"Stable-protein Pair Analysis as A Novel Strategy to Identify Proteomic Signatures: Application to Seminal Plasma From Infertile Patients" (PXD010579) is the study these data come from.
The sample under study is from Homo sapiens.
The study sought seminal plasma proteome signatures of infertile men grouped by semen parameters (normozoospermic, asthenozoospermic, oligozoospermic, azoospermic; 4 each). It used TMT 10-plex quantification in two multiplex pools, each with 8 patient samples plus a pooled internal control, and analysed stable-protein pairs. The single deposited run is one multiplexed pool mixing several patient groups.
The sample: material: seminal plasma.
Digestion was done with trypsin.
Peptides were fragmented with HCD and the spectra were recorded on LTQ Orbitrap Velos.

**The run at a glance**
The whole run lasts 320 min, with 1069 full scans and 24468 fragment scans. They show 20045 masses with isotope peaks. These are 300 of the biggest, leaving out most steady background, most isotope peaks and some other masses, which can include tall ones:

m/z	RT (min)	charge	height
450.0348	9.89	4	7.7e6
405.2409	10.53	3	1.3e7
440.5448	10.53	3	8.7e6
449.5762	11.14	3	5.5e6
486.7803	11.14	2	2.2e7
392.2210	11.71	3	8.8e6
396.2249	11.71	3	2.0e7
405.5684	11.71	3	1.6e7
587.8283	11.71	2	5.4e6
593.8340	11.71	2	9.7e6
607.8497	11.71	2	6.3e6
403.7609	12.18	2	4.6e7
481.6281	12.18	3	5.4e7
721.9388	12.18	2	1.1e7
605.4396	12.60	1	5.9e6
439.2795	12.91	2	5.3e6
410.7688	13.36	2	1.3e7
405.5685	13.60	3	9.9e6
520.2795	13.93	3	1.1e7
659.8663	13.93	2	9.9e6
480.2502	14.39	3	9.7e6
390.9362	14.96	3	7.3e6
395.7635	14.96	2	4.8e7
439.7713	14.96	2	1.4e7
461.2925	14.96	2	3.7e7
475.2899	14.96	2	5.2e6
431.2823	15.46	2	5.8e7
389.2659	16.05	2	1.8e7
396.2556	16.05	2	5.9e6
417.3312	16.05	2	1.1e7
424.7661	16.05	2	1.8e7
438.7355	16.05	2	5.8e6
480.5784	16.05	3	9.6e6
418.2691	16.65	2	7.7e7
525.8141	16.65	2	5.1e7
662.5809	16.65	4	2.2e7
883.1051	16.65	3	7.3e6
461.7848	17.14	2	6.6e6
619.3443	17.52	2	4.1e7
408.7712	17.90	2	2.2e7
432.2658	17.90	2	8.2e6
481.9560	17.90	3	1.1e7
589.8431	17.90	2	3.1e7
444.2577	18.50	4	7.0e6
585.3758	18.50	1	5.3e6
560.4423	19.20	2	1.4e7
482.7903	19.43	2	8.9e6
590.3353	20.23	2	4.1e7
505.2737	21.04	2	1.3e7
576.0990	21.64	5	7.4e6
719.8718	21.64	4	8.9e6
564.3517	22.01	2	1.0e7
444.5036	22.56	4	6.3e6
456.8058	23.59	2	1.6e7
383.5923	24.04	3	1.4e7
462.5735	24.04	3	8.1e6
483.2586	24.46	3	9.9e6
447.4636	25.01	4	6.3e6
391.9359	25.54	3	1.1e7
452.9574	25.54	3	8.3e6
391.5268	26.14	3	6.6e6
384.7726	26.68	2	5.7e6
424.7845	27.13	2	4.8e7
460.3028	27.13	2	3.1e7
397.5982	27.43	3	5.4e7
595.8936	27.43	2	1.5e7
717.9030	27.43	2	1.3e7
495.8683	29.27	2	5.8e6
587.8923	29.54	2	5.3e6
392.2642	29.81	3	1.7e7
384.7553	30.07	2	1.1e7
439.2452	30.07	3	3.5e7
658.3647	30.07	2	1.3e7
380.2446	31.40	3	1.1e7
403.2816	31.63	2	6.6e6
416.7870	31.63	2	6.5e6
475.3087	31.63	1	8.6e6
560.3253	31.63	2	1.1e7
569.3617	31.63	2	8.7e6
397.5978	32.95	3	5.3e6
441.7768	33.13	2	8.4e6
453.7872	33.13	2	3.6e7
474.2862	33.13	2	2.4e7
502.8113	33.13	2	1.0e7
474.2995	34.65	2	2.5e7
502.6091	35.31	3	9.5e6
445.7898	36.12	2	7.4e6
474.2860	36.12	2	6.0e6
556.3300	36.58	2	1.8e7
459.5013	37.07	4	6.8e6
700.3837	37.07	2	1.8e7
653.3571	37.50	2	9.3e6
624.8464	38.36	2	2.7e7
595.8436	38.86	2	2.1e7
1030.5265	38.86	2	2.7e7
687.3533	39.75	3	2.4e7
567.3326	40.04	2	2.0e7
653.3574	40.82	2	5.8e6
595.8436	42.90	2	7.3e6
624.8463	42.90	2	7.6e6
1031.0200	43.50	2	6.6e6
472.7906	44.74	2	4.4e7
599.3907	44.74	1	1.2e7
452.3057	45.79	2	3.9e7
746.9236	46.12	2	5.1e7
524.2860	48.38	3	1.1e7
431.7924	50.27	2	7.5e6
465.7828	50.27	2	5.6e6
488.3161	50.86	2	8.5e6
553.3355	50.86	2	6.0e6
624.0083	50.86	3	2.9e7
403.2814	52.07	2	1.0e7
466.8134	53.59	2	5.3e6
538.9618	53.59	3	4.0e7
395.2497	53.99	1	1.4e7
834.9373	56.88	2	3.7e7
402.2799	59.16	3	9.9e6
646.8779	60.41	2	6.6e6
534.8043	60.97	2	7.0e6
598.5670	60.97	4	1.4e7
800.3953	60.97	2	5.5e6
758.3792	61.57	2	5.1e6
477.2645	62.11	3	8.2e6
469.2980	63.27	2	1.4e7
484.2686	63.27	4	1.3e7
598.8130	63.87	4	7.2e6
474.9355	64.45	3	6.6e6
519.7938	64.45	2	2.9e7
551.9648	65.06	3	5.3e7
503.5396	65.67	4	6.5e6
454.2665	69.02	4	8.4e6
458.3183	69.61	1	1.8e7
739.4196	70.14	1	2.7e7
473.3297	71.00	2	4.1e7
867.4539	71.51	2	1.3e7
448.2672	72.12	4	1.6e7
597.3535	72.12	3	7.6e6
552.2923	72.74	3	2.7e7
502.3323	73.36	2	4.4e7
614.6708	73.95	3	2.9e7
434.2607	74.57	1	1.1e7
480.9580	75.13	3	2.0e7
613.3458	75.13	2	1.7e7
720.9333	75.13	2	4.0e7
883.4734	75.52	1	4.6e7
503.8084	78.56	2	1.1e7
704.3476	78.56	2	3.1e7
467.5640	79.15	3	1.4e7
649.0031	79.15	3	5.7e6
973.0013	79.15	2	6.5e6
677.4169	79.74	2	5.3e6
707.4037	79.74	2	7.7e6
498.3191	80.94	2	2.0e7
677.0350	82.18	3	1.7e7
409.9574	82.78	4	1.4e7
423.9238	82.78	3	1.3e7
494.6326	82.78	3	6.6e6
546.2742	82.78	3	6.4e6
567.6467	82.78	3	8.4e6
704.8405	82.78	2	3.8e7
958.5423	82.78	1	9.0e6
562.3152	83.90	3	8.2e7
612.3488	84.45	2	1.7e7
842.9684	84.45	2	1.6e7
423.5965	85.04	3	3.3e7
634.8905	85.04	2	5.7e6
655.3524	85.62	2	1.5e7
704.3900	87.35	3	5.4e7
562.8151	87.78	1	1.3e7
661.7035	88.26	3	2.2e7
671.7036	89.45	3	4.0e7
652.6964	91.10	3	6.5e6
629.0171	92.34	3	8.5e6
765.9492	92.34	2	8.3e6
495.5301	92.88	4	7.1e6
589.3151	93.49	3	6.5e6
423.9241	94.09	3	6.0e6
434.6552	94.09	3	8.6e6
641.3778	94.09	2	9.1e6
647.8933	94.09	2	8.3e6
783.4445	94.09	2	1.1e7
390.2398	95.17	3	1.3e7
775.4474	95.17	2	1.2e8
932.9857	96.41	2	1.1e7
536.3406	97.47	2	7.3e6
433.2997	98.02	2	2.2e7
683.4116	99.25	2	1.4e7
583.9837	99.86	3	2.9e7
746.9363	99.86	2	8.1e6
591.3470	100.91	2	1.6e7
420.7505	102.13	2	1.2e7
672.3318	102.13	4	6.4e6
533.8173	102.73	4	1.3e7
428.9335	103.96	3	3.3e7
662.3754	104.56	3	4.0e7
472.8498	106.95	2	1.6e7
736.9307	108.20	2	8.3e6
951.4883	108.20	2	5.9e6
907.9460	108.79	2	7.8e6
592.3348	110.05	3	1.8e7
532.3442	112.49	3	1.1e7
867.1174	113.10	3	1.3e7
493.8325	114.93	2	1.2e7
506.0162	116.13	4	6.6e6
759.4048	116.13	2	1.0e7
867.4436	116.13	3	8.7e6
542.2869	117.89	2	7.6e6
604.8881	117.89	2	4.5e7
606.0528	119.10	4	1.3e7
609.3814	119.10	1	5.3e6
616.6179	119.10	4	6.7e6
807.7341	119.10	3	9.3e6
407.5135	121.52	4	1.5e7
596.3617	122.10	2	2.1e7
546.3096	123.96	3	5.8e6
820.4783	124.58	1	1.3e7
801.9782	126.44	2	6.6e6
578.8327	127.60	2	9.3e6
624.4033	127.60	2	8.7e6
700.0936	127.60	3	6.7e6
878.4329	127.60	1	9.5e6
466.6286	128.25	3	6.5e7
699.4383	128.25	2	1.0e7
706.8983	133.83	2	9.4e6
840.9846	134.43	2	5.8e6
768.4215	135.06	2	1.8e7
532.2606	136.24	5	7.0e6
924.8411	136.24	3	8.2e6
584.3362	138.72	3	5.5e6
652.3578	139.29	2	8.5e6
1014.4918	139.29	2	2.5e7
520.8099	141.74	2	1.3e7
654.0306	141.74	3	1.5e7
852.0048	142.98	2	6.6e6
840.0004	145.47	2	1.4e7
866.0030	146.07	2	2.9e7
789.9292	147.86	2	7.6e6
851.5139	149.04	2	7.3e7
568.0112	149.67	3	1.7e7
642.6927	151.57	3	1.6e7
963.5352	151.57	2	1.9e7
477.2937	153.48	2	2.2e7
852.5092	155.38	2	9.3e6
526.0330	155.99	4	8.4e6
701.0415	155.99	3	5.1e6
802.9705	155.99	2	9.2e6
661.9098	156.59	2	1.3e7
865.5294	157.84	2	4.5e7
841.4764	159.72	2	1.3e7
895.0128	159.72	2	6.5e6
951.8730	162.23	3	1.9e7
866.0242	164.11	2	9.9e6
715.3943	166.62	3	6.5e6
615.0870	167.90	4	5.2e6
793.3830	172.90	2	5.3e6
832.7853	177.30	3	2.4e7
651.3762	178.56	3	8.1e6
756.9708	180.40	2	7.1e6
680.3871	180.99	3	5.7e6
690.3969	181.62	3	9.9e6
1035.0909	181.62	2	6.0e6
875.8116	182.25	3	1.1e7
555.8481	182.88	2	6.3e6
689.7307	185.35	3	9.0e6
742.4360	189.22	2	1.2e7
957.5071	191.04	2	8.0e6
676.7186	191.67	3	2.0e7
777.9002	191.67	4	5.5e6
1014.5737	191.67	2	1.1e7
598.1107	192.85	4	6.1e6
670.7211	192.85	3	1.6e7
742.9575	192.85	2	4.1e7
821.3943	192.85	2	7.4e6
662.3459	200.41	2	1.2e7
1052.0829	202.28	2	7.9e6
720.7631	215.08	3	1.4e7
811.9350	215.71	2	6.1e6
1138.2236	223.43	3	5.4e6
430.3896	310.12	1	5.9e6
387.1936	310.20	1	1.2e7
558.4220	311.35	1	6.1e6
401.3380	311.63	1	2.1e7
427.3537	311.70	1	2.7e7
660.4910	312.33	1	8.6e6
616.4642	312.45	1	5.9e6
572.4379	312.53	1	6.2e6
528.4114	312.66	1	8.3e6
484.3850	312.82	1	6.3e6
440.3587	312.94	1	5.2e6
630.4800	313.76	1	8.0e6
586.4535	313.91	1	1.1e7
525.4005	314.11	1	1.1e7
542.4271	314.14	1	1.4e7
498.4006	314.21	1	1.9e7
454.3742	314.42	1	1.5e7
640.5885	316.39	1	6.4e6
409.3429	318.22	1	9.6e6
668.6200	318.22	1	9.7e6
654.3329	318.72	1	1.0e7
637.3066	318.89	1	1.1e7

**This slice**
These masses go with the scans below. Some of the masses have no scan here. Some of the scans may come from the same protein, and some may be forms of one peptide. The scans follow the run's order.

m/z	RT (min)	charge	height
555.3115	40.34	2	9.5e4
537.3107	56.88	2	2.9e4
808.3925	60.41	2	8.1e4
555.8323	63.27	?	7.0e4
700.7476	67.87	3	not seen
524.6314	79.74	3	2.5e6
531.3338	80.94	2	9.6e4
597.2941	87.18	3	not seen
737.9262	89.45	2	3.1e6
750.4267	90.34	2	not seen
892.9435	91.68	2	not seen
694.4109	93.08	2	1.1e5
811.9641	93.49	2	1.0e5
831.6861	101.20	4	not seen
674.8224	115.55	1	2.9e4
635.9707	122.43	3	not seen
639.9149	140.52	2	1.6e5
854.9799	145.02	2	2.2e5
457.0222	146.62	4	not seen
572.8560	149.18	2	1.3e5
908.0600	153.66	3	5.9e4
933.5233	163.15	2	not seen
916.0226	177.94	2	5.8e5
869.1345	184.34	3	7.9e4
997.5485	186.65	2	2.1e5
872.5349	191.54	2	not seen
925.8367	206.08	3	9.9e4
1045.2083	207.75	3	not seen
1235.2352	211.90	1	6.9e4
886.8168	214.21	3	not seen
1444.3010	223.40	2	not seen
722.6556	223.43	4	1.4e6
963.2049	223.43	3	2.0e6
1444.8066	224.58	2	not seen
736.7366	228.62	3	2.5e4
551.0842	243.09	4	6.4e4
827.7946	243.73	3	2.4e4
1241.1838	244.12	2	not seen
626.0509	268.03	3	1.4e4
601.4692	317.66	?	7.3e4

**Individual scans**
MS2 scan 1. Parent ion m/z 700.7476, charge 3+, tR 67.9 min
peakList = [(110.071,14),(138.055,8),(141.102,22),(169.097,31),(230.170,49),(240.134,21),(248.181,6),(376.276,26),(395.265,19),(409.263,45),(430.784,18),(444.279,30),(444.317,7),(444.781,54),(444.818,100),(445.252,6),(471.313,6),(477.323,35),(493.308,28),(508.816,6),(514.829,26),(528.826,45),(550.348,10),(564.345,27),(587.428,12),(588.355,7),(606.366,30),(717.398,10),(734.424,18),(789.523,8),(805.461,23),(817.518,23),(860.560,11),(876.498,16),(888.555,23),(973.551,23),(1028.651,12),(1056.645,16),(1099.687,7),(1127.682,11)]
Matched peaks: int. AP-CO = 141.10; int. AP = 169.10; tag ion = 230.17; int. APA = 240.13; y1 = 376.28; b3^2 = 409.26; b4^2 = 444.78; y2 = 477.32; b5^2 = 493.31; b6^2 = 528.83; b7^2 = 564.35; b1 = 587.43; y3-H2O = 588.36; y3 = 606.37; y4-NH3 = 717.40; y4 = 734.42; a3 = 789.52; y5 = 805.46; b3 = 817.52; a4 = 860.56; y6 = 876.50; b4 = 888.56; y7 = 973.55; a6 = 1028.65; b6 = 1056.65; a7 = 1099.69; b7 = 1127.68
Ranked matches:
  [TMT6plex]-K[TMT6plex]TEAPAAPAAQETK[TMT6plex] (0.99)

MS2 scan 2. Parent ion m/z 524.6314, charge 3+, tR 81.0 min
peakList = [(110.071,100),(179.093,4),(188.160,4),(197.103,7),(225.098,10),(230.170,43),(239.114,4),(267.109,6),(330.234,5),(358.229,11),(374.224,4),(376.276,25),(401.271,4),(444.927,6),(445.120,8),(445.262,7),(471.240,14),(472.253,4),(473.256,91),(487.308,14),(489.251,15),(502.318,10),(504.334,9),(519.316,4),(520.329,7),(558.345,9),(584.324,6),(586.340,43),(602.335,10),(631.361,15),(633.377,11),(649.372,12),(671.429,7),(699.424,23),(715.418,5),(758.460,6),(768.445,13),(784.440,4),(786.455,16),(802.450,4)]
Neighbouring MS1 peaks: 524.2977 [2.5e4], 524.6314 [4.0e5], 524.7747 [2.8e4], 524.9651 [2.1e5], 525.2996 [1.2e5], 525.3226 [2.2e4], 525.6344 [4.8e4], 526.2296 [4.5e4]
Matched peaks: none
Ranked matches: unknown

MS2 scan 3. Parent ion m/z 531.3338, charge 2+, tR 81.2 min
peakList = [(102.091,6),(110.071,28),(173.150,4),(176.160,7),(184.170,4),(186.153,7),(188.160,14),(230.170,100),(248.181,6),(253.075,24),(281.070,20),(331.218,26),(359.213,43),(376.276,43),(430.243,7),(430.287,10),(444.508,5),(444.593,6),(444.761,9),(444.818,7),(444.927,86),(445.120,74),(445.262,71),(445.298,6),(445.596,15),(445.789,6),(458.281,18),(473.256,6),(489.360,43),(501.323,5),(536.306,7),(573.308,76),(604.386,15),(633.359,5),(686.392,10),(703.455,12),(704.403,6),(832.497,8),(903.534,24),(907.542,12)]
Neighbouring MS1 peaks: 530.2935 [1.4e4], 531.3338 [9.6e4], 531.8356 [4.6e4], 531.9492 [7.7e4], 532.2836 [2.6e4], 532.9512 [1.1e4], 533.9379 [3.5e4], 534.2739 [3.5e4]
Matched peaks: none
Ranked matches: unassigned

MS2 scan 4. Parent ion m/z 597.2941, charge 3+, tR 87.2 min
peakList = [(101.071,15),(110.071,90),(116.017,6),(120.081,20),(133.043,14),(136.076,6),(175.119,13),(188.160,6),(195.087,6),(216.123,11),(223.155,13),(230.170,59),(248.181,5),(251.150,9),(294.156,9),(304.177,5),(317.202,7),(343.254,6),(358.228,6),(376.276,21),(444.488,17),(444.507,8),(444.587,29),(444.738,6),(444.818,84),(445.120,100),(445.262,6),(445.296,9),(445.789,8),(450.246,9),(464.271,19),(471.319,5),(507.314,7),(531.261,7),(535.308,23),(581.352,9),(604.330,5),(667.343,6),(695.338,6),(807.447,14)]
Matched peaks: immonium Q = 101.07; immonium H = 110.07; immonium F = 120.08; immonium C(cam) = 133.04; y1 = 175.12; tag ion = 230.17; int. GHV = 294.16; b1 = 317.20; b2 = 464.27; a3 = 507.31; b3 = 535.31; y5 = 581.35; a4 = 667.34; b4 = 695.34; y7 = 807.45
Ranked matches:
  [TMT6plex]-SFAC[Carbamidomethyl]QC[Carbamidomethyl]PEGHVLR (0.99)

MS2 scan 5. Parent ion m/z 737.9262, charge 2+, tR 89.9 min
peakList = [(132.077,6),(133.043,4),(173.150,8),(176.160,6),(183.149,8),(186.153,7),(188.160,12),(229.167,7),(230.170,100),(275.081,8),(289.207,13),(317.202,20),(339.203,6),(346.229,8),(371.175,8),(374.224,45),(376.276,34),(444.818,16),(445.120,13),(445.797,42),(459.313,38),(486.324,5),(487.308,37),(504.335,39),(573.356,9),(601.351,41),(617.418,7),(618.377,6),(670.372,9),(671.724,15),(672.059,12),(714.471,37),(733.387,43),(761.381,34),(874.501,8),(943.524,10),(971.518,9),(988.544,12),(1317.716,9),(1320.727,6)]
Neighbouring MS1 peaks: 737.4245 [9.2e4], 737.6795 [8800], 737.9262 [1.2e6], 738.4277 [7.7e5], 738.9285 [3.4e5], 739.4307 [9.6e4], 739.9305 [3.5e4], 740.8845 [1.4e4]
Matched peaks: immonium C(cam) = 133.04; tag ion = 230.17; int. NC[Carbamidomethyl] = 275.08; a1 = 289.21; b1 = 317.20; int. PIQ = 339.20; a2 = 346.23; int. C[Carbamidomethyl]PI = 371.18; b2 = 374.22; y1 = 376.28; a3 = 459.31; y2-H2O = 486.32; b3 = 487.31; y2 = 504.34; a4 = 573.36; b4 = 601.35; y3 = 617.42; y4 = 714.47; a5 = 733.39; b5 = 761.38; y5 = 874.50; a7 = 943.52; b7 = 971.52; y6 = 988.54
Ranked matches:
  [TMT6plex]-SGINC[Carbamidomethyl]PIQK[TMT6plex] (0.99)

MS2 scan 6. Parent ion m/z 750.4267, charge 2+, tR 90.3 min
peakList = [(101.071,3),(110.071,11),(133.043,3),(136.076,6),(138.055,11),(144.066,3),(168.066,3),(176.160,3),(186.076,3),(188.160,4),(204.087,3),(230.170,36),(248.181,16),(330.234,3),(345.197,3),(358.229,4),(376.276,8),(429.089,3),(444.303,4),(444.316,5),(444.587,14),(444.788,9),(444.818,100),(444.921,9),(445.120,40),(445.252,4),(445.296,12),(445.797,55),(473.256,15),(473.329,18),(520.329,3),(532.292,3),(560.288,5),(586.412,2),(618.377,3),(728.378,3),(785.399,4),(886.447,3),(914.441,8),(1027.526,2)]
Matched peaks: immonium Q = 101.07; tag ion = 230.17; a1 = 330.23; b1 = 358.23; y1 = 376.28; b2 = 473.26; y2 = 473.33; a3 = 532.29; b3 = 560.29; y3 = 586.41; b5 = 728.38; b6 = 785.40; a7 = 886.45; b7 = 914.44; b8 = 1027.53
Ranked matches:
  [TMT6plex]-QDSPAGELPK[TMT6plex] (0.99)

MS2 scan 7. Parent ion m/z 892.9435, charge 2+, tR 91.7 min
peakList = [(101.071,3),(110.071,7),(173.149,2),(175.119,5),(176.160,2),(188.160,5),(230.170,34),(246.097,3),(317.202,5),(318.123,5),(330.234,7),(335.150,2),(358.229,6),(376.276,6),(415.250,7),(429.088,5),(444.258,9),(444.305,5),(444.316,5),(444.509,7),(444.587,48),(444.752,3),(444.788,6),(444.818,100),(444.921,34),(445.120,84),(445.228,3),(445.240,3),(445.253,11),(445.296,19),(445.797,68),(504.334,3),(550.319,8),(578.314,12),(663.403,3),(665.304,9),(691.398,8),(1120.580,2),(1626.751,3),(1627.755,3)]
Matched peaks: immonium Q = 101.07; y1 = 175.12; tag ion = 230.17; y2-NH3 = 318.12; a1 = 330.23; y2 = 335.15; b1 = 358.23; b2 = 415.25; a3 = 550.32; b3 = 578.31; a4 = 663.40; y5 = 665.30; b4 = 691.40; b8 = 1120.58
Ranked matches:
  [TMT6plex]-QGYILNSDQTTC[Carbamidomethyl]R (0.90)

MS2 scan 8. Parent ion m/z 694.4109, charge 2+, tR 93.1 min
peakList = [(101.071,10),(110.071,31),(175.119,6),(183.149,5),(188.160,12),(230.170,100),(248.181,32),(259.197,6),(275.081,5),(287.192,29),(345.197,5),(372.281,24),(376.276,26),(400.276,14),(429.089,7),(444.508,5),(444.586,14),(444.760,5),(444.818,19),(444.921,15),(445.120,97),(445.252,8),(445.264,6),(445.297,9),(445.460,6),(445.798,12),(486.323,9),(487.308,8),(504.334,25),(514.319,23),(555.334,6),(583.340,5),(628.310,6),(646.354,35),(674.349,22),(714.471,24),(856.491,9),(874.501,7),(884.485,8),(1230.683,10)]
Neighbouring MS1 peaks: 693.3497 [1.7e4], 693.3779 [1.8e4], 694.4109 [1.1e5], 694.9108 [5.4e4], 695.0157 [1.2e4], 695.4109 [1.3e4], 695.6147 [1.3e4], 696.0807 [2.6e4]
Relative to scan 5, this peptide measures about 87.03 Da lighter. Recurring here: that scan's y1, y2, y4 and y5. Shifted by that mass: scan 5's b2 to 287.19 (b1 here), b3 to 400.28 (b2 here), b4 to 514.32 (b3 here), b5 to 674.35 (b4 here), b7 to 884.49 (b6 here).
Matched peaks: immonium Q = 101.07; tag ion = 230.17; a1 = 259.20; b1 = 287.19; a2 = 372.28; y1 = 376.28; b2 = 400.28; a3 = 486.32; y2-NH3 = 487.31; y2 = 504.33; b3 = 514.32; a4 = 646.35; b4 = 674.35; y4 = 714.47; a6 = 856.49; y5 = 874.50; b6 = 884.49
Ranked matches:
  [TMT6plex]-GINC[Carbamidomethyl]PIQK[TMT6plex] (0.99)

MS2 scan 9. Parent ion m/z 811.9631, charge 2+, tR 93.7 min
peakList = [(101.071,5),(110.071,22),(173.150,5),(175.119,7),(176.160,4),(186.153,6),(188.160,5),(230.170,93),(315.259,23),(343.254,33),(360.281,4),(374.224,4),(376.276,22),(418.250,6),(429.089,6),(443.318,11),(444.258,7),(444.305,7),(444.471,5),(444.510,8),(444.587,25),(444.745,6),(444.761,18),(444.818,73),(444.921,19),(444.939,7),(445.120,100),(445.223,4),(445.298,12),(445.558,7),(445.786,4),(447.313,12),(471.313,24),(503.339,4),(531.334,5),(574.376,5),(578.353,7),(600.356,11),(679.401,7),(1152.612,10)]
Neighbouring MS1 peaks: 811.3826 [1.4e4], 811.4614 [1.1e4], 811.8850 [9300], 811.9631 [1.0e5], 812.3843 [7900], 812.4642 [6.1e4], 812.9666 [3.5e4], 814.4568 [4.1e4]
Matched peaks: immonium Q = 101.07; tag ion = 230.17; a1 = 315.26; b1 = 343.25; y1 = 376.28; a2 = 443.32; y2 = 447.31; b2 = 471.31; y3 = 578.35; y4 = 679.40; y9 = 1152.61
Ranked matches:
  [TMT6plex]-LQPSSTTTMAK[TMT6plex] (0.99)

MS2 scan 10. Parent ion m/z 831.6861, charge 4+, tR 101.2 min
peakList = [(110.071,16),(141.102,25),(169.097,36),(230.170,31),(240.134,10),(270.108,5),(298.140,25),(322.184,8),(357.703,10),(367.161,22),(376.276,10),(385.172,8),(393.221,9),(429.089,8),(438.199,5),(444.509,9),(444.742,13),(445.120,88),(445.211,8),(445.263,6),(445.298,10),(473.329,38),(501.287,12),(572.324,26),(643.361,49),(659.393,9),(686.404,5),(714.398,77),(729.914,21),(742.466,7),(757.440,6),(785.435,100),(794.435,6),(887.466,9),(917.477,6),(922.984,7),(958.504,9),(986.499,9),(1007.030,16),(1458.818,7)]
Matched peaks: int. AP-CO = 141.10; int. AP = 169.10; tag ion = 230.17; int. AAP = 240.13; int. PAE = 298.14; y1 = 376.28; int. PAES = 385.17; int. SK[TMT6plex] = 445.30; y2 = 473.33; b3 = 501.29; b4 = 572.32; b5 = 643.36; y4 = 659.39; a6 = 686.40; b6 = 714.40; y9^2 = 729.91; a7 = 757.44; b7 = 785.44; y10^2 = 794.44; y12^2 = 887.47; y6 = 917.48; y13^2 = 922.98; y14^2 = 958.50; y15^2 = 1007.03; y9 = 1458.82
Ranked matches:
  [TMT6plex]-AAEAAAAPAESAAPAAGEEPSK[TMT6plex]EEGEPK[TMT6plex] (0.99)

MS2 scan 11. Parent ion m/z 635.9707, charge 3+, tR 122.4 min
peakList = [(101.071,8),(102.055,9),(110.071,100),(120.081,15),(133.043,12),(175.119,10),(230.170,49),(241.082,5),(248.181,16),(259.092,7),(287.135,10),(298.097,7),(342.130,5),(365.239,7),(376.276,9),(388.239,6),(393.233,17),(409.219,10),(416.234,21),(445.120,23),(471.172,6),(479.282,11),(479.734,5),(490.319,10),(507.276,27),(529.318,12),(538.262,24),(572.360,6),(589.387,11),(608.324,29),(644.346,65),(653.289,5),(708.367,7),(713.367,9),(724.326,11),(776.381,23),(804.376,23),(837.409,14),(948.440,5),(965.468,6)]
Matched peaks: immonium Q = 101.07; immonium E = 102.06; immonium H = 110.07; immonium F = 120.08; immonium C(cam) = 133.04; tag ion = 230.17; y2-NH3 = 287.14; int. C[Carbamidomethyl]H = 298.10; a2 = 388.24; b2 = 416.23; b3 = 529.32; y4 = 538.26; b4 = 644.35; y5 = 653.29; y6 = 724.33; a5 = 776.38; b5 = 804.38; y7 = 837.41; y8-NH3 = 948.44; y8 = 965.47
Ranked matches:
  [TMT6plex]-GELDC[Carbamidomethyl]HQLADSFRE (0.99)

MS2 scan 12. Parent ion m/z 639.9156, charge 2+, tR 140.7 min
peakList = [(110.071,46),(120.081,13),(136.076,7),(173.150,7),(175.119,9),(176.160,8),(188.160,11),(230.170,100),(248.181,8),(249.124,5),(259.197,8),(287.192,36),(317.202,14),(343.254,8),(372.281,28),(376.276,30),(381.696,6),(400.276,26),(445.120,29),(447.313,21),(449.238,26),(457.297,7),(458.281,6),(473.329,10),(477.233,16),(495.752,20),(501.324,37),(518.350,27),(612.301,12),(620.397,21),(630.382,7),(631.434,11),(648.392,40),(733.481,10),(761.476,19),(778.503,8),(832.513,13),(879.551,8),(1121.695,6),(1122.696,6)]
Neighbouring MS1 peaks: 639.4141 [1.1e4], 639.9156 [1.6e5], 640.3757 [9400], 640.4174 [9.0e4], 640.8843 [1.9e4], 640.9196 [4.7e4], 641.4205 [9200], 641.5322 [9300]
Matched peaks: immonium F = 120.08; tag ion = 230.17; int. TF = 249.12; a1 = 259.20; b1 = 287.19; a2 = 372.28; y1 = 376.28; b2 = 400.28; y2 = 447.31; a3 = 473.33; b3 = 501.32; y3 = 518.35; a4 = 620.40; b4-H2O = 630.38; y4 = 631.43; b4 = 648.39; a5 = 733.48; b5 = 761.48; y5 = 778.50; b6 = 832.51; y6 = 879.55
Ranked matches:
  [TMT6plex]-GITFIAAK[TMT6plex] (0.99)

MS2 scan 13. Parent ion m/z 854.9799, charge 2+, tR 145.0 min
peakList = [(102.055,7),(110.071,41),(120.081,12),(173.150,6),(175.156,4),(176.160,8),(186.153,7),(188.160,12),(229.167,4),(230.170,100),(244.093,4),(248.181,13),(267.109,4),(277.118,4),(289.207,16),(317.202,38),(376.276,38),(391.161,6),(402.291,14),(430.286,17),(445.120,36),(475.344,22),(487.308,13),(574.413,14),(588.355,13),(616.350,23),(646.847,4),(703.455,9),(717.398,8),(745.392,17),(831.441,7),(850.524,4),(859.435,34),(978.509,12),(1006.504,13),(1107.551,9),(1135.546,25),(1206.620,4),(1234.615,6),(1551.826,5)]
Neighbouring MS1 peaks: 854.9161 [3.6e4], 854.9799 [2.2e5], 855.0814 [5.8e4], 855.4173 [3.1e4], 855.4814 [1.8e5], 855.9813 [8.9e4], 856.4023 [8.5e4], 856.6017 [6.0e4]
Matched peaks: immonium E = 102.06; immonium F = 120.08; tag ion = 230.17; int. EN = 244.09; int. FE = 277.12; a1 = 289.21; b1 = 317.20; y1 = 376.28; int. ENF = 391.16; a2 = 402.29; b2 = 430.29; y2 = 475.34; b3 = 487.31; y3 = 574.41; a4 = 588.36; b4 = 616.35; y4 = 703.46; a5 = 717.40; b5 = 745.39; a6 = 831.44; y5 = 850.52; b6 = 859.44; a7 = 978.51; b7 = 1006.50; a8 = 1107.55; b8 = 1135.55; a9 = 1206.62; b9 = 1234.62
Ranked matches:
  [TMT6plex]-SLGEENFEVVK[TMT6plex] (0.99)

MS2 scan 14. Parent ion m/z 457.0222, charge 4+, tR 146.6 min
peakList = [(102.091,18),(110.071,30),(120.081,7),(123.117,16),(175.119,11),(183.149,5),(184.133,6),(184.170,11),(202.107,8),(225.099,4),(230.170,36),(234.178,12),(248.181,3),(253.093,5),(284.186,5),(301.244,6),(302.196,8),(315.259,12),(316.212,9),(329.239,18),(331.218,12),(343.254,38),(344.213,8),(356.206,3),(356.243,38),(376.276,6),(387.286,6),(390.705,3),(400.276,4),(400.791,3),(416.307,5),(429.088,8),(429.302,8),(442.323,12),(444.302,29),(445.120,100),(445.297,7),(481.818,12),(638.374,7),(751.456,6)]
Matched peaks: immonium H = 110.07; y1 = 175.12; tag ion = 230.17; b1 = 331.22; a2 = 416.31; b2 = 444.30; y5 = 638.37; y6 = 751.46
Ranked matches:
  [TMT6plex]-TLPAPLDHINLHVR (0.90)

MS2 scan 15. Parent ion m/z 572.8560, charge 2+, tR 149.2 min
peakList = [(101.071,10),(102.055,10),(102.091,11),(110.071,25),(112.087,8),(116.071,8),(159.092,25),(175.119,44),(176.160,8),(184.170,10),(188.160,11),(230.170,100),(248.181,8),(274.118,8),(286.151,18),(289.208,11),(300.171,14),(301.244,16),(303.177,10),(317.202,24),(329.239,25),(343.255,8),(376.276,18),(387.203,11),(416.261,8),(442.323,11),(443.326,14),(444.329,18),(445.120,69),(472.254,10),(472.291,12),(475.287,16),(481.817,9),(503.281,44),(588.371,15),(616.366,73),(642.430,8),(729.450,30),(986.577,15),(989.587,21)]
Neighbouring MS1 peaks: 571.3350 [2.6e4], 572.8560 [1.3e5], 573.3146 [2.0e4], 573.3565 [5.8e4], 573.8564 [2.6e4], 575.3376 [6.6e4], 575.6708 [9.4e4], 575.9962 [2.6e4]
Matched peaks: immonium Q = 101.07; immonium R-NH3 = 112.09; immonium W = 159.09; y1 = 175.12; tag ion = 230.17; y2-NH3 = 286.15; a1 = 289.21; int. WL = 300.17; y2 = 303.18; b1 = 317.20; y3 = 416.26; a2 = 475.29; b2 = 503.28; a3 = 588.37; b3 = 616.37; y5 = 642.43; b4 = 729.45
Ranked matches:
  [TMT6plex]-SWLIIQR (0.99)

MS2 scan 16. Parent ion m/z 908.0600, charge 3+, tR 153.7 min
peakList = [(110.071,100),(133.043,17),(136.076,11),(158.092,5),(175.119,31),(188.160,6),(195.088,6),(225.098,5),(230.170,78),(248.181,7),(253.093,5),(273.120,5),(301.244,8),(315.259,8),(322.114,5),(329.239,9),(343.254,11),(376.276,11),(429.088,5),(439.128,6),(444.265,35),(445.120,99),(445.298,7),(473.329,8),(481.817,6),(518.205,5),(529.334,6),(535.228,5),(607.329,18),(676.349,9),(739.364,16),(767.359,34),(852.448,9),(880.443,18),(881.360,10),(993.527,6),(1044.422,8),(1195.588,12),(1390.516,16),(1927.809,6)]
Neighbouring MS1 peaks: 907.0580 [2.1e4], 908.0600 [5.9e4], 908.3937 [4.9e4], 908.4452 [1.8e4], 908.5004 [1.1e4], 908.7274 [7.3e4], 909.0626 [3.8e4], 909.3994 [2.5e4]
Matched peaks: immonium H = 110.07; immonium C(cam) = 133.04; immonium Y = 136.08; y1-NH3 = 158.09; y1 = 175.12; int. HG = 195.09; int. DH-CO = 225.10; tag ion = 230.17; int. DH = 253.09; y2-NH3 = 273.12; a1 = 301.24; b1 = 329.24; int. DYC[Carbamidomethyl] = 439.13; b2 = 444.27; y4-NH3 = 518.21; y4 = 535.23; b3 = 607.33; a4 = 739.36; b4 = 767.36; a5 = 852.45; b5 = 880.44; y7 = 881.36; b6 = 993.53; y8 = 1044.42; b8 = 1195.59; y11 = 1390.52
Ranked matches:
  [TMT6plex]-VDYC[Carbamidomethyl]LLSDHGC[Carbamidomethyl]EYSC[Carbamidomethyl]VNMDR (0.99)

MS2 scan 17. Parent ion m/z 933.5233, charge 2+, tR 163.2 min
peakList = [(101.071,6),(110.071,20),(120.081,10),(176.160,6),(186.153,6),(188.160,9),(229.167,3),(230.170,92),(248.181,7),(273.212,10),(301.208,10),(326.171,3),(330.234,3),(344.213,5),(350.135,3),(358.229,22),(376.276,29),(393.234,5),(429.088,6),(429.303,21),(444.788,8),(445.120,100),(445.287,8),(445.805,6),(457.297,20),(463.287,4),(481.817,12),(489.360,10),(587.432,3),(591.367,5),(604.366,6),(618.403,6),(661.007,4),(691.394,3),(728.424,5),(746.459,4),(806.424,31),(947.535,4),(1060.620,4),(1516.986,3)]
Matched peaks: immonium Q = 101.07; immonium F = 120.08; tag ion = 230.17; a1 = 273.21; b1 = 301.21; a2 = 330.23; int. FSD = 350.14; b2 = 358.23; y1 = 376.28; a3 = 429.30; b3 = 457.30; y2 = 489.36; b4 = 604.37; y3 = 618.40; b5 = 691.39; y4 = 746.46; b6 = 806.42; y6 = 947.54; y7 = 1060.62
Ranked matches:
  [TMT6plex]-AGVFSDLSNQELK[TMT6plex] (0.99)

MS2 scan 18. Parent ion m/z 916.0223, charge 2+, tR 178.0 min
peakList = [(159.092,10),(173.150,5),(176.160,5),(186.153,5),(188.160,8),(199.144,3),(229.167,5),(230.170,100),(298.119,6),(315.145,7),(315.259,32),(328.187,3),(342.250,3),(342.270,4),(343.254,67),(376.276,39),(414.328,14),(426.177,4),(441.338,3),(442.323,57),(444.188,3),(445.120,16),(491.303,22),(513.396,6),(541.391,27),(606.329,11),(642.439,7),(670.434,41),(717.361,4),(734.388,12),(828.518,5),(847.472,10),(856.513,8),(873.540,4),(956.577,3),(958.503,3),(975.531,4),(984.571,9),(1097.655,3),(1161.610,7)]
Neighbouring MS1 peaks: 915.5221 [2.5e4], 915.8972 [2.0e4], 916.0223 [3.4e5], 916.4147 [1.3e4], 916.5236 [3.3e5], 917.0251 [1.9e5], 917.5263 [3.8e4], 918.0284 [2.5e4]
Matched peaks: immonium W = 159.09; int. VV = 199.14; tag ion = 230.17; int. WQ = 315.15; a1 = 315.26; int. VVE = 328.19; b1 = 343.25; y1 = 376.28; a2 = 414.33; int. EWQ-H2O = 426.18; b2 = 442.32; int. EWQ = 444.19; y2 = 491.30; a3 = 513.40; b3 = 541.39; y3 = 606.33; a4 = 642.44; b4 = 670.43; y4-NH3 = 717.36; y4 = 734.39; a5 = 828.52; y5 = 847.47; b5 = 856.51; a6 = 956.58; y6-NH3 = 958.50; y6 = 975.53; b6 = 984.57; b7 = 1097.66; y7 = 1161.61
Ranked matches:
  [TMT6plex]-LVVEWQLQDDK[TMT6plex] (0.99)

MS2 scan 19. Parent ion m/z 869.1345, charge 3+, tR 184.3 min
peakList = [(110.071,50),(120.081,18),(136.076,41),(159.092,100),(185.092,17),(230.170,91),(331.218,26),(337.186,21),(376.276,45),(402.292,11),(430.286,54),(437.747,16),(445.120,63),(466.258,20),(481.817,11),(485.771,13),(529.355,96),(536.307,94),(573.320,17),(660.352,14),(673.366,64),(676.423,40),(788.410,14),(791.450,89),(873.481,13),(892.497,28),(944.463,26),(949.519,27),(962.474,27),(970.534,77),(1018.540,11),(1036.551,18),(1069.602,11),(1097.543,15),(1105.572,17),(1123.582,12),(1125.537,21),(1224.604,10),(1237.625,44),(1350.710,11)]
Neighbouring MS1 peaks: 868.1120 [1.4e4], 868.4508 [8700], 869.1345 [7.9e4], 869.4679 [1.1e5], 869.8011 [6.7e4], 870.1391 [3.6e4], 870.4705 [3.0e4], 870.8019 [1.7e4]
Matched peaks: immonium H = 110.07; immonium F = 120.08; immonium W = 159.09; int. PS = 185.09; tag ion = 230.17; b1 = 331.22; y3^2 = 337.19; y1 = 376.28; a2 = 402.29; b2 = 430.29; y6^2 = 485.77; b3 = 529.36; y2 = 536.31; y3 = 673.37; b4 = 676.42; b5 = 791.45; y5 = 873.48; b6 = 892.50; b7 = 949.52; y6 = 970.53; b8-H2O = 1018.54; b8 = 1036.55; y7 = 1069.60; b9-H2O = 1105.57; b9 = 1123.58; b10 = 1237.63; b11 = 1350.71
Ranked matches:
  [TMT6plex]-TVVFDTGSSNLWVPSIHC[Carbamidomethyl]K[TMT6plex] (0.99)

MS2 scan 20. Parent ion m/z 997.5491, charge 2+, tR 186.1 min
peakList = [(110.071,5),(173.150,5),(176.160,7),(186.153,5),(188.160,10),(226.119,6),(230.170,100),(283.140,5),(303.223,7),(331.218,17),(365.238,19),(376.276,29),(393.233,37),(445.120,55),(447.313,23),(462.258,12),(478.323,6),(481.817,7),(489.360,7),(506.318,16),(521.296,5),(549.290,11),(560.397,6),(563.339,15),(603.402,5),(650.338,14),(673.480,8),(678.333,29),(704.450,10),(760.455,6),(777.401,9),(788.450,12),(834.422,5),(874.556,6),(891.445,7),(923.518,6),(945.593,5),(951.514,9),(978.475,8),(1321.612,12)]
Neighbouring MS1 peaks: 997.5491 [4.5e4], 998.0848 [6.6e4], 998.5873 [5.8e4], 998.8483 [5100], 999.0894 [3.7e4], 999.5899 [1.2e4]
Matched peaks: tag ion = 230.17; a1 = 303.22; b1 = 331.22; y1 = 376.28; y2 = 447.31; b2 = 462.26; a3 = 521.30; b3 = 549.29; y3 = 560.40; a4 = 650.34; y4 = 673.48; b4 = 678.33; b5 = 777.40; b6 = 834.42; b7 = 891.45; b8 = 978.48; b11 = 1321.61
Ranked matches:
  [TMT6plex]-TMSEVGGSVEDLIAK[TMT6plex] (0.99)

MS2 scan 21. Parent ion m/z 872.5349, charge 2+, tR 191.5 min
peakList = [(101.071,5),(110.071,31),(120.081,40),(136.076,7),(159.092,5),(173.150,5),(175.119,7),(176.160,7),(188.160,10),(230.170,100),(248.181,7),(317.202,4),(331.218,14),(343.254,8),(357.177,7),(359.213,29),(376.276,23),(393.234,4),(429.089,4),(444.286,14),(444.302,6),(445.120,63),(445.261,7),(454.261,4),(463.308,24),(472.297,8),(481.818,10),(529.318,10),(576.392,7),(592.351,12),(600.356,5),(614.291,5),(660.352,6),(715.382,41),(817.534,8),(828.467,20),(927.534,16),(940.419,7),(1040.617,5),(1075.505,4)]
Matched peaks: immonium Q = 101.07; tag ion = 230.17; a1 = 331.22; int. IGAD = 357.18; b1 = 359.21; y1 = 376.28; a2 = 444.30; y2 = 463.31; b2 = 472.30; b3 = 529.32; y3 = 576.39; b4 = 600.36; b5 = 715.38; y5 = 817.53; b6 = 828.47; b7 = 927.53; b8 = 1040.62
Ranked matches:
  [TMT6plex]-EIGADLVLQISK[TMT6plex] (0.99)

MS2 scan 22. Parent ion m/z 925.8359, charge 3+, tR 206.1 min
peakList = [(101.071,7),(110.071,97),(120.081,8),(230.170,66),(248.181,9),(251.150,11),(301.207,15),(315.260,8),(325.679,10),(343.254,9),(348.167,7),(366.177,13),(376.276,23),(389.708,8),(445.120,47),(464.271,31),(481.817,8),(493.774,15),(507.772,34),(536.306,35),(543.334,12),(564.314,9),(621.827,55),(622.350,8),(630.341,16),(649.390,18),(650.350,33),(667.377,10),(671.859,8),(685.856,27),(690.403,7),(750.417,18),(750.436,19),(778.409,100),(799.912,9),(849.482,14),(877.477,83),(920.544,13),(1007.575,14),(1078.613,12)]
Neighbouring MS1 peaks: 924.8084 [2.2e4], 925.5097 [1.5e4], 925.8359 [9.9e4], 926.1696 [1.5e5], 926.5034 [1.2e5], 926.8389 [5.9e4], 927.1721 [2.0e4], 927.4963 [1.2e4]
Matched peaks: immonium Q = 101.07; immonium H = 110.07; tag ion = 230.17; int. HL = 251.15; b1 = 301.21; int. HLD = 366.18; y1 = 376.28; b2 = 464.27; b6^2 = 507.77; y2 = 536.31; b7^2 = 564.31; b8^2 = 621.83; a3 = 622.35; y3 = 649.39; b3 = 650.35; b9^2 = 685.86; a4 = 750.42; y4 = 750.44; b4 = 778.41; b11^2 = 799.91; a5 = 849.48; b5 = 877.48; y6 = 920.54; y7 = 1007.58; y8 = 1078.61
Ranked matches:
  [TMT6plex]-AYWQVHLDQVEVASGLTLC[Carbamidomethyl]K[TMT6plex] (0.99)

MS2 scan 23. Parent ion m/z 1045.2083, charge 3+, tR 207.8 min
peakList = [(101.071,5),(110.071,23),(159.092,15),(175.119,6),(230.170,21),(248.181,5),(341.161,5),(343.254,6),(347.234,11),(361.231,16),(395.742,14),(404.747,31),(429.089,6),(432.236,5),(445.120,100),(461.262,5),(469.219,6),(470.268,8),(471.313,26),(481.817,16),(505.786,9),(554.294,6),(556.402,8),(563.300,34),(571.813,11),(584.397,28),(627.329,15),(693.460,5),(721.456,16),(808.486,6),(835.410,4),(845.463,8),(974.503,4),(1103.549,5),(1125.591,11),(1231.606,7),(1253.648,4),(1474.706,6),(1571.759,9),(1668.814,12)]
Matched peaks: immonium Q = 101.07; immonium H = 110.07; immonium W = 159.09; y1 = 175.12; tag ion = 230.17; int. PGW = 341.16; b1 = 343.25; b4^2 = 361.23; b5-H2O^2 = 395.74; b5^2 = 404.75; y3 = 432.24; b6-H2O^2 = 461.26; int. IHSM = 469.22; b6^2 = 470.27; b2 = 471.31; b7^2 = 505.79; b8-H2O^2 = 554.29; a3 = 556.40; b8^2 = 563.30; b3 = 584.40; b9^2 = 627.33; a4 = 693.46; b4 = 721.46; b5 = 808.49; y7 = 845.46; y8 = 974.50; y9 = 1103.55; b8 = 1125.59; y10 = 1231.61; b9 = 1253.65; y12 = 1474.71; y13 = 1571.76; y14 = 1668.81
Ranked matches:
  [TMT6plex]-LQIHSMADQVLPPGWQEEQAITWAR (0.99)

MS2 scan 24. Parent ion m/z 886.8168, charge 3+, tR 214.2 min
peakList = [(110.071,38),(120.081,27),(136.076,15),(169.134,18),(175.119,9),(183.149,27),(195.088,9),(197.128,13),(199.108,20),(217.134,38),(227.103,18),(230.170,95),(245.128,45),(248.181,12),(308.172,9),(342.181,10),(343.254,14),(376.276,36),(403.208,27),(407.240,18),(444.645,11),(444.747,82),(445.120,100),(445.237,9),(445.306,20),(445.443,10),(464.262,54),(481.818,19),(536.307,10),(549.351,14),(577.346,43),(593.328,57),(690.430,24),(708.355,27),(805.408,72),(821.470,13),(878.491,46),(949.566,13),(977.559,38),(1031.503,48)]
Matched peaks: immonium H = 110.07; immonium F = 120.08; int. VP-CO = 169.13; int. HG = 195.09; int. VP = 197.13; int. PE-CO = 199.11; int. PF-CO = 217.13; int. PE = 227.10; tag ion = 230.17; int. PF = 245.13; int. HGI = 308.17; int. PFP = 342.18; y1 = 376.28; y5^2 = 403.21; b4 = 407.24; b5 = 464.26; y2 = 536.31; a6 = 549.35; b6 = 577.35; y3 = 593.33; b7 = 690.43; y4 = 708.36; y5 = 805.41; b8 = 821.47; b9 = 878.49; a10 = 949.57; b10 = 977.56; y7 = 1031.50
Ranked matches:
  AVVHGILMGVPVPFPIPEPDGC[Carbamidomethyl]K[TMT6plex] (0.99)

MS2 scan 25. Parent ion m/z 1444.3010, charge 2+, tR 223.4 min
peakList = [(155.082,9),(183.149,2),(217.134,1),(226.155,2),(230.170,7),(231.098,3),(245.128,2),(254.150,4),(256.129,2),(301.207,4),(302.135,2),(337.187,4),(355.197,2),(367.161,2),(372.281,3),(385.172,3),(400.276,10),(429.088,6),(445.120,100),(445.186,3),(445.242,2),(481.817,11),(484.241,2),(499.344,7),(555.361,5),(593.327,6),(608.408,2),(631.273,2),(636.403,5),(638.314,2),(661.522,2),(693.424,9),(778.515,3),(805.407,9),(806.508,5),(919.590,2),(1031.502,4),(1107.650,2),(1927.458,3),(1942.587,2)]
Compared with scan 24, this peptide measures about 229.16 Da heavier. Recurring here: scan 24's y3, y5 and y7. Moved by the same mass: that scan's b4 to 636.40, b5 to 693.42, b6 to 806.51, b7 to 919.59, b9 to 1107.65.
Matched peaks: tag ion = 230.17; int. GVP = 254.15; b1 = 301.21; a2 = 372.28; b2 = 400.28; b3 = 499.34; y3 = 593.33; a4 = 608.41; b4 = 636.40; b5 = 693.42; a6 = 778.52; y5 = 805.41; b6 = 806.51; b7 = 919.59; y7 = 1031.50; b9 = 1107.65
Ranked matches:
  [TMT6plex]-AVVHGILMGVPVPFPIPEPDGC[Carbamidomethyl]K[TMT6plex] (0.99)

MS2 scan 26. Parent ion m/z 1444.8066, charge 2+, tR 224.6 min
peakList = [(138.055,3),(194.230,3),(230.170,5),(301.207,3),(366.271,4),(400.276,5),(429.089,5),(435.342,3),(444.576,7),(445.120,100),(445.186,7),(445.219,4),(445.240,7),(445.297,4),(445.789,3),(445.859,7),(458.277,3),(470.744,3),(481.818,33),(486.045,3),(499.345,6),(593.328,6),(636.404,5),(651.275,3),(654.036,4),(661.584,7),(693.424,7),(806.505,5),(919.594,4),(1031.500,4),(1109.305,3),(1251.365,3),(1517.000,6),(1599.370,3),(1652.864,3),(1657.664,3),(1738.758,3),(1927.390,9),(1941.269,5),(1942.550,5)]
Matched peaks: tag ion = 230.17; b1 = 301.21; b2 = 400.28; b3 = 499.35; y3 = 593.33; b4 = 636.40; b5 = 693.42; b6 = 806.51; b7 = 919.59; y7 = 1031.50
Ranked matches:
  [TMT6plex]-AVVHGILMGVPVPFPIPEPDGC[Carbamidomethyl]K[TMT6plex] picked at isotope +1 (0.90)

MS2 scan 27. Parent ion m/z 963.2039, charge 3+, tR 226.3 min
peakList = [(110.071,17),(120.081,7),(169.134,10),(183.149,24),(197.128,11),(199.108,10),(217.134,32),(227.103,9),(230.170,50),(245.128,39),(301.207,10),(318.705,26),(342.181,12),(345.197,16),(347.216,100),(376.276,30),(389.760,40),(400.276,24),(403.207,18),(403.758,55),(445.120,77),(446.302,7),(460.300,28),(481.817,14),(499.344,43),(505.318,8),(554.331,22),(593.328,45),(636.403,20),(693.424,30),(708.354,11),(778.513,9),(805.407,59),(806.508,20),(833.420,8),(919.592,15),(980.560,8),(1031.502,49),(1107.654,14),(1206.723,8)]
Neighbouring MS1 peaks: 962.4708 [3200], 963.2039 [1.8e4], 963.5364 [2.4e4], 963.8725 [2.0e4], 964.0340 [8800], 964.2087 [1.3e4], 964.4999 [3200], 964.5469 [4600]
The same neutral mass as scan 25, in a different charge state, but 3 min later. Shared peaks include that scan's b4, b5, b6, b7, b9, y3, y5 and y7.
Matched peaks: immonium H = 110.07; immonium F = 120.08; int. VP-CO = 169.13; int. VP = 197.13; int. PE-CO = 199.11; int. PF-CO = 217.13; int. PE = 227.10; tag ion = 230.17; int. PF = 245.13; b1 = 301.21; b4^2 = 318.71; int. PFP = 342.18; b5^2 = 347.22; y1 = 376.28; b2 = 400.28; y5^2 = 403.21; b6^2 = 403.76; b7^2 = 460.30; b3 = 499.34; b9^2 = 554.33; y3 = 593.33; b4 = 636.40; b5 = 693.42; y4 = 708.35; a6 = 778.51; y5 = 805.41; b6 = 806.51; b7 = 919.59; y7 = 1031.50; b9 = 1107.65; b10 = 1206.72
Ranked matches:
  [TMT6plex]-AVVHGILMGVPVPFPIPEPDGC[Carbamidomethyl]K[TMT6plex] (0.99)

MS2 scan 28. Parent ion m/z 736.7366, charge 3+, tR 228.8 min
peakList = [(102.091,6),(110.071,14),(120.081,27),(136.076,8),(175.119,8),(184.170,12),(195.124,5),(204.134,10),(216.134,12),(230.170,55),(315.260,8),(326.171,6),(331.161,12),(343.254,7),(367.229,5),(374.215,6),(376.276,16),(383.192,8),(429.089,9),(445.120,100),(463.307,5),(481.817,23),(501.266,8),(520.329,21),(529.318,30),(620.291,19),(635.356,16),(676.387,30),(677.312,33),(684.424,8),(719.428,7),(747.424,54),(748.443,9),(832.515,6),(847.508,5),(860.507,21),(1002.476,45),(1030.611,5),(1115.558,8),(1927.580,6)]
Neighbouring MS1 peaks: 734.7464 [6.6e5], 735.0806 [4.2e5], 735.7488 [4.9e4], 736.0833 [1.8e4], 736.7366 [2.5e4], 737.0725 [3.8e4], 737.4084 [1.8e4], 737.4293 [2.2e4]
Matched peaks: immonium F = 120.08; tag ion = 230.17; int. PID = 326.17; y1 = 376.28; int. GPID = 383.19; y2 = 463.31; y3 = 520.33; b3 = 620.29; y4 = 635.36; b4 = 677.31; y5 = 748.44; y6 = 847.51; b7 = 1002.48; b8 = 1115.56
Ranked matches:
  [TMT6plex]-C[Carbamidomethyl]TEGPIDLVFVIDGSK[TMT6plex] (0.99)

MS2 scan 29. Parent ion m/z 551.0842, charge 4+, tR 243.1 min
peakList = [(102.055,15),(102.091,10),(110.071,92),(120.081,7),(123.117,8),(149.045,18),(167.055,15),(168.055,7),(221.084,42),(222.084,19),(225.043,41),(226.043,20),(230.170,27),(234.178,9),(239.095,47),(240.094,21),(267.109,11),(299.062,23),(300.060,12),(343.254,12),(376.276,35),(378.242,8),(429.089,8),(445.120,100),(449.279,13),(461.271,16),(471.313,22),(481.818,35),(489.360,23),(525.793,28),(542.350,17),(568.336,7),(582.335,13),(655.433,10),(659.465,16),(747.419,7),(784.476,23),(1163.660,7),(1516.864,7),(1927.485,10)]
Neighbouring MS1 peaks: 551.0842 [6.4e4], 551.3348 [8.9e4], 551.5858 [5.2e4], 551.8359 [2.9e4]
Matched peaks: immonium E = 102.06; immonium H = 110.07; tag ion = 230.17; b1 = 343.25; y1 = 376.28; b6^2 = 461.27; b2 = 471.31; y2 = 489.36; b7^2 = 525.79; b3 = 542.35; b8^2 = 582.34; b4 = 655.43; y4 = 659.47; b5 = 784.48; b8 = 1163.66
Ranked matches:
  [TMT6plex]-LQAIEHELHELGLLK[TMT6plex] (0.99)

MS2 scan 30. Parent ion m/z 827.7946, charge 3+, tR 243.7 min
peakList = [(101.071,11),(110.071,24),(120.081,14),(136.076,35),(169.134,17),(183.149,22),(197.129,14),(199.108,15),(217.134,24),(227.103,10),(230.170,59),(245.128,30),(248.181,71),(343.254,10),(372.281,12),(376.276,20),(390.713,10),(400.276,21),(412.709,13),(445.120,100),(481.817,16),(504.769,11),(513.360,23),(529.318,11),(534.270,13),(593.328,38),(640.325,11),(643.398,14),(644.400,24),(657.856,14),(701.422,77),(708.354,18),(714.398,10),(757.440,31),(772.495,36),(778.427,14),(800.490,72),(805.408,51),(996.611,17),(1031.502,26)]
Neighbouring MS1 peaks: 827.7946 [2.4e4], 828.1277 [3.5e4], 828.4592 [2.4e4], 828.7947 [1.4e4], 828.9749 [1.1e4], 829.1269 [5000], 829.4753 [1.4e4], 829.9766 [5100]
Relative to scan 24, the neutral mass is about 177.07 Da lighter. Recurring here: that scan's y1, y3, y4, y5 and y7. Moved by the same mass: scan 24's b6 to 400.28 (b2 here), b7 to 513.36 (b3 here), b8 to 644.40 (b4 here), b9 to 701.42 (b5 here), b10 to 800.49 (b6 here).
Matched peaks: immonium F = 120.08; tag ion = 230.17; a2 = 372.28; y1 = 376.28; b2 = 400.28; b3 = 513.36; y3 = 593.33; b4 = 644.40; b5 = 701.42; y4 = 708.35; a6 = 772.50; b6 = 800.49; y5 = 805.41; b8 = 996.61; y7 = 1031.50
Ranked matches:
  [TMT6plex]-GILMGVPVPFPIPEPDGC[Carbamidomethyl]K[TMT6plex] (0.99)

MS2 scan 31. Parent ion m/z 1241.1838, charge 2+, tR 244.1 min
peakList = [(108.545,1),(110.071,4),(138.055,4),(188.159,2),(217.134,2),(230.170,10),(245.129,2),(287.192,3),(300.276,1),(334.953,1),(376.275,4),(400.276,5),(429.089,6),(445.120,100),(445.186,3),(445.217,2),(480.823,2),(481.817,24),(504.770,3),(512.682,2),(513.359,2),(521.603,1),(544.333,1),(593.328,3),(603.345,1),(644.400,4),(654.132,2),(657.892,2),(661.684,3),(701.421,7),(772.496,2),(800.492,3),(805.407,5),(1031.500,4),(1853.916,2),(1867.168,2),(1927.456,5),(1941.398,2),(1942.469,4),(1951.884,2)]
Same neutral mass as scan 30, at another charge and at about the same time. Shared peaks include that scan's b3, b4, b5, b6, y1, y3, y5 and y7.
Matched peaks: tag ion = 230.17; b1 = 287.19; y1 = 376.28; b2 = 400.28; b3 = 513.36; y3 = 593.33; b4 = 644.40; b5 = 701.42; a6 = 772.50; b6 = 800.49; y5 = 805.41; y7 = 1031.50
Ranked matches:
  [TMT6plex]-GILMGVPVPFPIPEPDGC[Carbamidomethyl]K[TMT6plex] (0.99)

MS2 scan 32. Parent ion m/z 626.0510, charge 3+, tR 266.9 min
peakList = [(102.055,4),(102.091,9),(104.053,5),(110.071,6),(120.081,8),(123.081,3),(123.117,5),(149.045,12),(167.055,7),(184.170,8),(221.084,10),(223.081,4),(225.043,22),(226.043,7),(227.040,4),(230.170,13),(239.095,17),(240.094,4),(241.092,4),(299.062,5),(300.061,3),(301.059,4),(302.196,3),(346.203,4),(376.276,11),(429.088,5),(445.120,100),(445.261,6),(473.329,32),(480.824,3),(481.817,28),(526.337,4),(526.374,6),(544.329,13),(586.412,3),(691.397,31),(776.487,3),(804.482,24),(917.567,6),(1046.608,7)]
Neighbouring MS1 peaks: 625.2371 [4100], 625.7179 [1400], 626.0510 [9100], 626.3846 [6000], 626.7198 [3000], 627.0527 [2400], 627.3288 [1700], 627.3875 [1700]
Matched peaks: immonium E = 102.06; immonium M = 104.05; immonium F = 120.08; tag ion = 230.17; y1 = 376.28; b2 = 445.26; y2 = 473.33; b3 = 544.33; y3 = 586.41; b4 = 691.40; a5 = 776.49; b5 = 804.48; b6 = 917.57; b7 = 1046.61
Ranked matches:
  [TMT6plex]-NTVFLIEMLLPK[TMT6plex] (0.99)

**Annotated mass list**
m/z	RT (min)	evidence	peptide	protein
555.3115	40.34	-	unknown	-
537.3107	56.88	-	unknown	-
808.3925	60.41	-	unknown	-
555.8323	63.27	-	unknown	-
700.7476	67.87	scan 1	[TMT6plex]-K[TMT6plex]TEAPAAPAAQETK[TMT6plex]	BASP1
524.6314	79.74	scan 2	unknown	-
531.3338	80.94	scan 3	unknown	-
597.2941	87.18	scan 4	[TMT6plex]-SFAC[Carbamidomethyl]QC[Carbamidomethyl]PEGHVLR	MATN2
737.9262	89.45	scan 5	[TMT6plex]-SGINC[Carbamidomethyl]PIQK[TMT6plex]	NPC2
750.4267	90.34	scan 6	[TMT6plex]-QDSPAGELPK[TMT6plex]	MATN2
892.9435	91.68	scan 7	[TMT6plex]-QGYILNSDQTTC[Carbamidomethyl]R	MATN2
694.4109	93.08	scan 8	[TMT6plex]-GINC[Carbamidomethyl]PIQK[TMT6plex]	NPC2
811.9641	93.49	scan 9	[TMT6plex]-LQPSSTTTMAK[TMT6plex]	AOC1
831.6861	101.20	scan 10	[TMT6plex]-AAEAAAAPAESAAPAAGEEPSK[TMT6plex]EEGEPK[TMT6plex]	BASP1
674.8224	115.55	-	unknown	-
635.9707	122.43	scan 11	[TMT6plex]-GELDC[Carbamidomethyl]HQLADSFRE	IGFBP4
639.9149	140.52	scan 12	[TMT6plex]-GITFIAAK[TMT6plex]	CTSD
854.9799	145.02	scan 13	[TMT6plex]-SLGEENFEVVK[TMT6plex]	MATN2
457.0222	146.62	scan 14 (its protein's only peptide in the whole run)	[TMT6plex]-TLPAPLDHINLHVR	MGAM (rests on one peptide)
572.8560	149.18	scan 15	[TMT6plex]-SWLIIQR	AOC1
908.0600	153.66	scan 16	[TMT6plex]-VDYC[Carbamidomethyl]LLSDHGC[Carbamidomethyl]EYSC[Carbamidomethyl]VNMDR	MATN2
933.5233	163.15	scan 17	[TMT6plex]-AGVFSDLSNQELK[TMT6plex]	AOC1
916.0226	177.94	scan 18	[TMT6plex]-LVVEWQLQDDK[TMT6plex]	NPC2
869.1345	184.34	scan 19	[TMT6plex]-TVVFDTGSSNLWVPSIHC[Carbamidomethyl]K[TMT6plex]	CTSD
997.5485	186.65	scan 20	[TMT6plex]-TMSEVGGSVEDLIAK[TMT6plex]	CTSD
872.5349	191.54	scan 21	[TMT6plex]-EIGADLVLQISK[TMT6plex]	SORD
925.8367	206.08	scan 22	[TMT6plex]-AYWQVHLDQVEVASGLTLC[Carbamidomethyl]K[TMT6plex]	CTSD
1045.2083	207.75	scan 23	[TMT6plex]-LQIHSMADQVLPPGWQEEQAITWAR	AOC1
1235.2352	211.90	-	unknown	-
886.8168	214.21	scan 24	AVVHGILMGVPVPFPIPEPDGC[Carbamidomethyl]K[TMT6plex]	NPC2
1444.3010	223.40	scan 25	[TMT6plex]-AVVHGILMGVPVPFPIPEPDGC[Carbamidomethyl]K[TMT6plex]	NPC2
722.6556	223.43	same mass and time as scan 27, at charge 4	[TMT6plex]-AVVHGILMGVPVPFPIPEPDGC[Carbamidomethyl]K[TMT6plex]	NPC2
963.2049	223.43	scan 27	[TMT6plex]-AVVHGILMGVPVPFPIPEPDGC[Carbamidomethyl]K[TMT6plex]	NPC2
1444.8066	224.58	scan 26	[TMT6plex]-AVVHGILMGVPVPFPIPEPDGC[Carbamidomethyl]K[TMT6plex] picked at isotope +1	NPC2
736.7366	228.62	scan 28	[TMT6plex]-C[Carbamidomethyl]TEGPIDLVFVIDGSK[TMT6plex]	MATN2
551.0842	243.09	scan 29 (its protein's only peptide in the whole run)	[TMT6plex]-LQAIEHELHELGLLK[TMT6plex]	QPCT (rests on one peptide)
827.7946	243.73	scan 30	[TMT6plex]-GILMGVPVPFPIPEPDGC[Carbamidomethyl]K[TMT6plex]	NPC2
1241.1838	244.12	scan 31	[TMT6plex]-GILMGVPVPFPIPEPDGC[Carbamidomethyl]K[TMT6plex]	NPC2
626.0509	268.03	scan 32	[TMT6plex]-NTVFLIEMLLPK[TMT6plex]	AOC1
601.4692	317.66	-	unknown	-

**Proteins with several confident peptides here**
- Scans 1 and 10: 2 peptides of Brain acid soluble protein 1 (BASP1, P80723). These scans cover residues 122-163 of its 227 residues.
- Scans 4, 6, 7, 13, 16 and 28: 6 peptides of Matrilin-2 (MATN2, O00339). These scans cover residues 266-278, 485-517, 649-675 and 845-854 of its 956 residues.
- Scans 5, 8, 18, 24, 25, 26, 27, 30 and 31: 5 peptides of NPC intracellular cholesterol transporter 2 (NPC2, P61916). These scans cover residues 72-103 and 124-134 of its 151 residues.
- Scans 9, 15, 17, 23 and 32: 5 peptides of Diamine oxidase [copper-containing] (AOC1, P19801). These scans cover residues 30-42, 56-78, 199-205 and 595-619 of its 751 residues.
- Scans 12, 19, 20 and 22: 4 peptides of Cathepsin D (CTSD, P07339). These scans cover residues 35-49, 93-111, 187-194 and 268-287 of its 412 residues.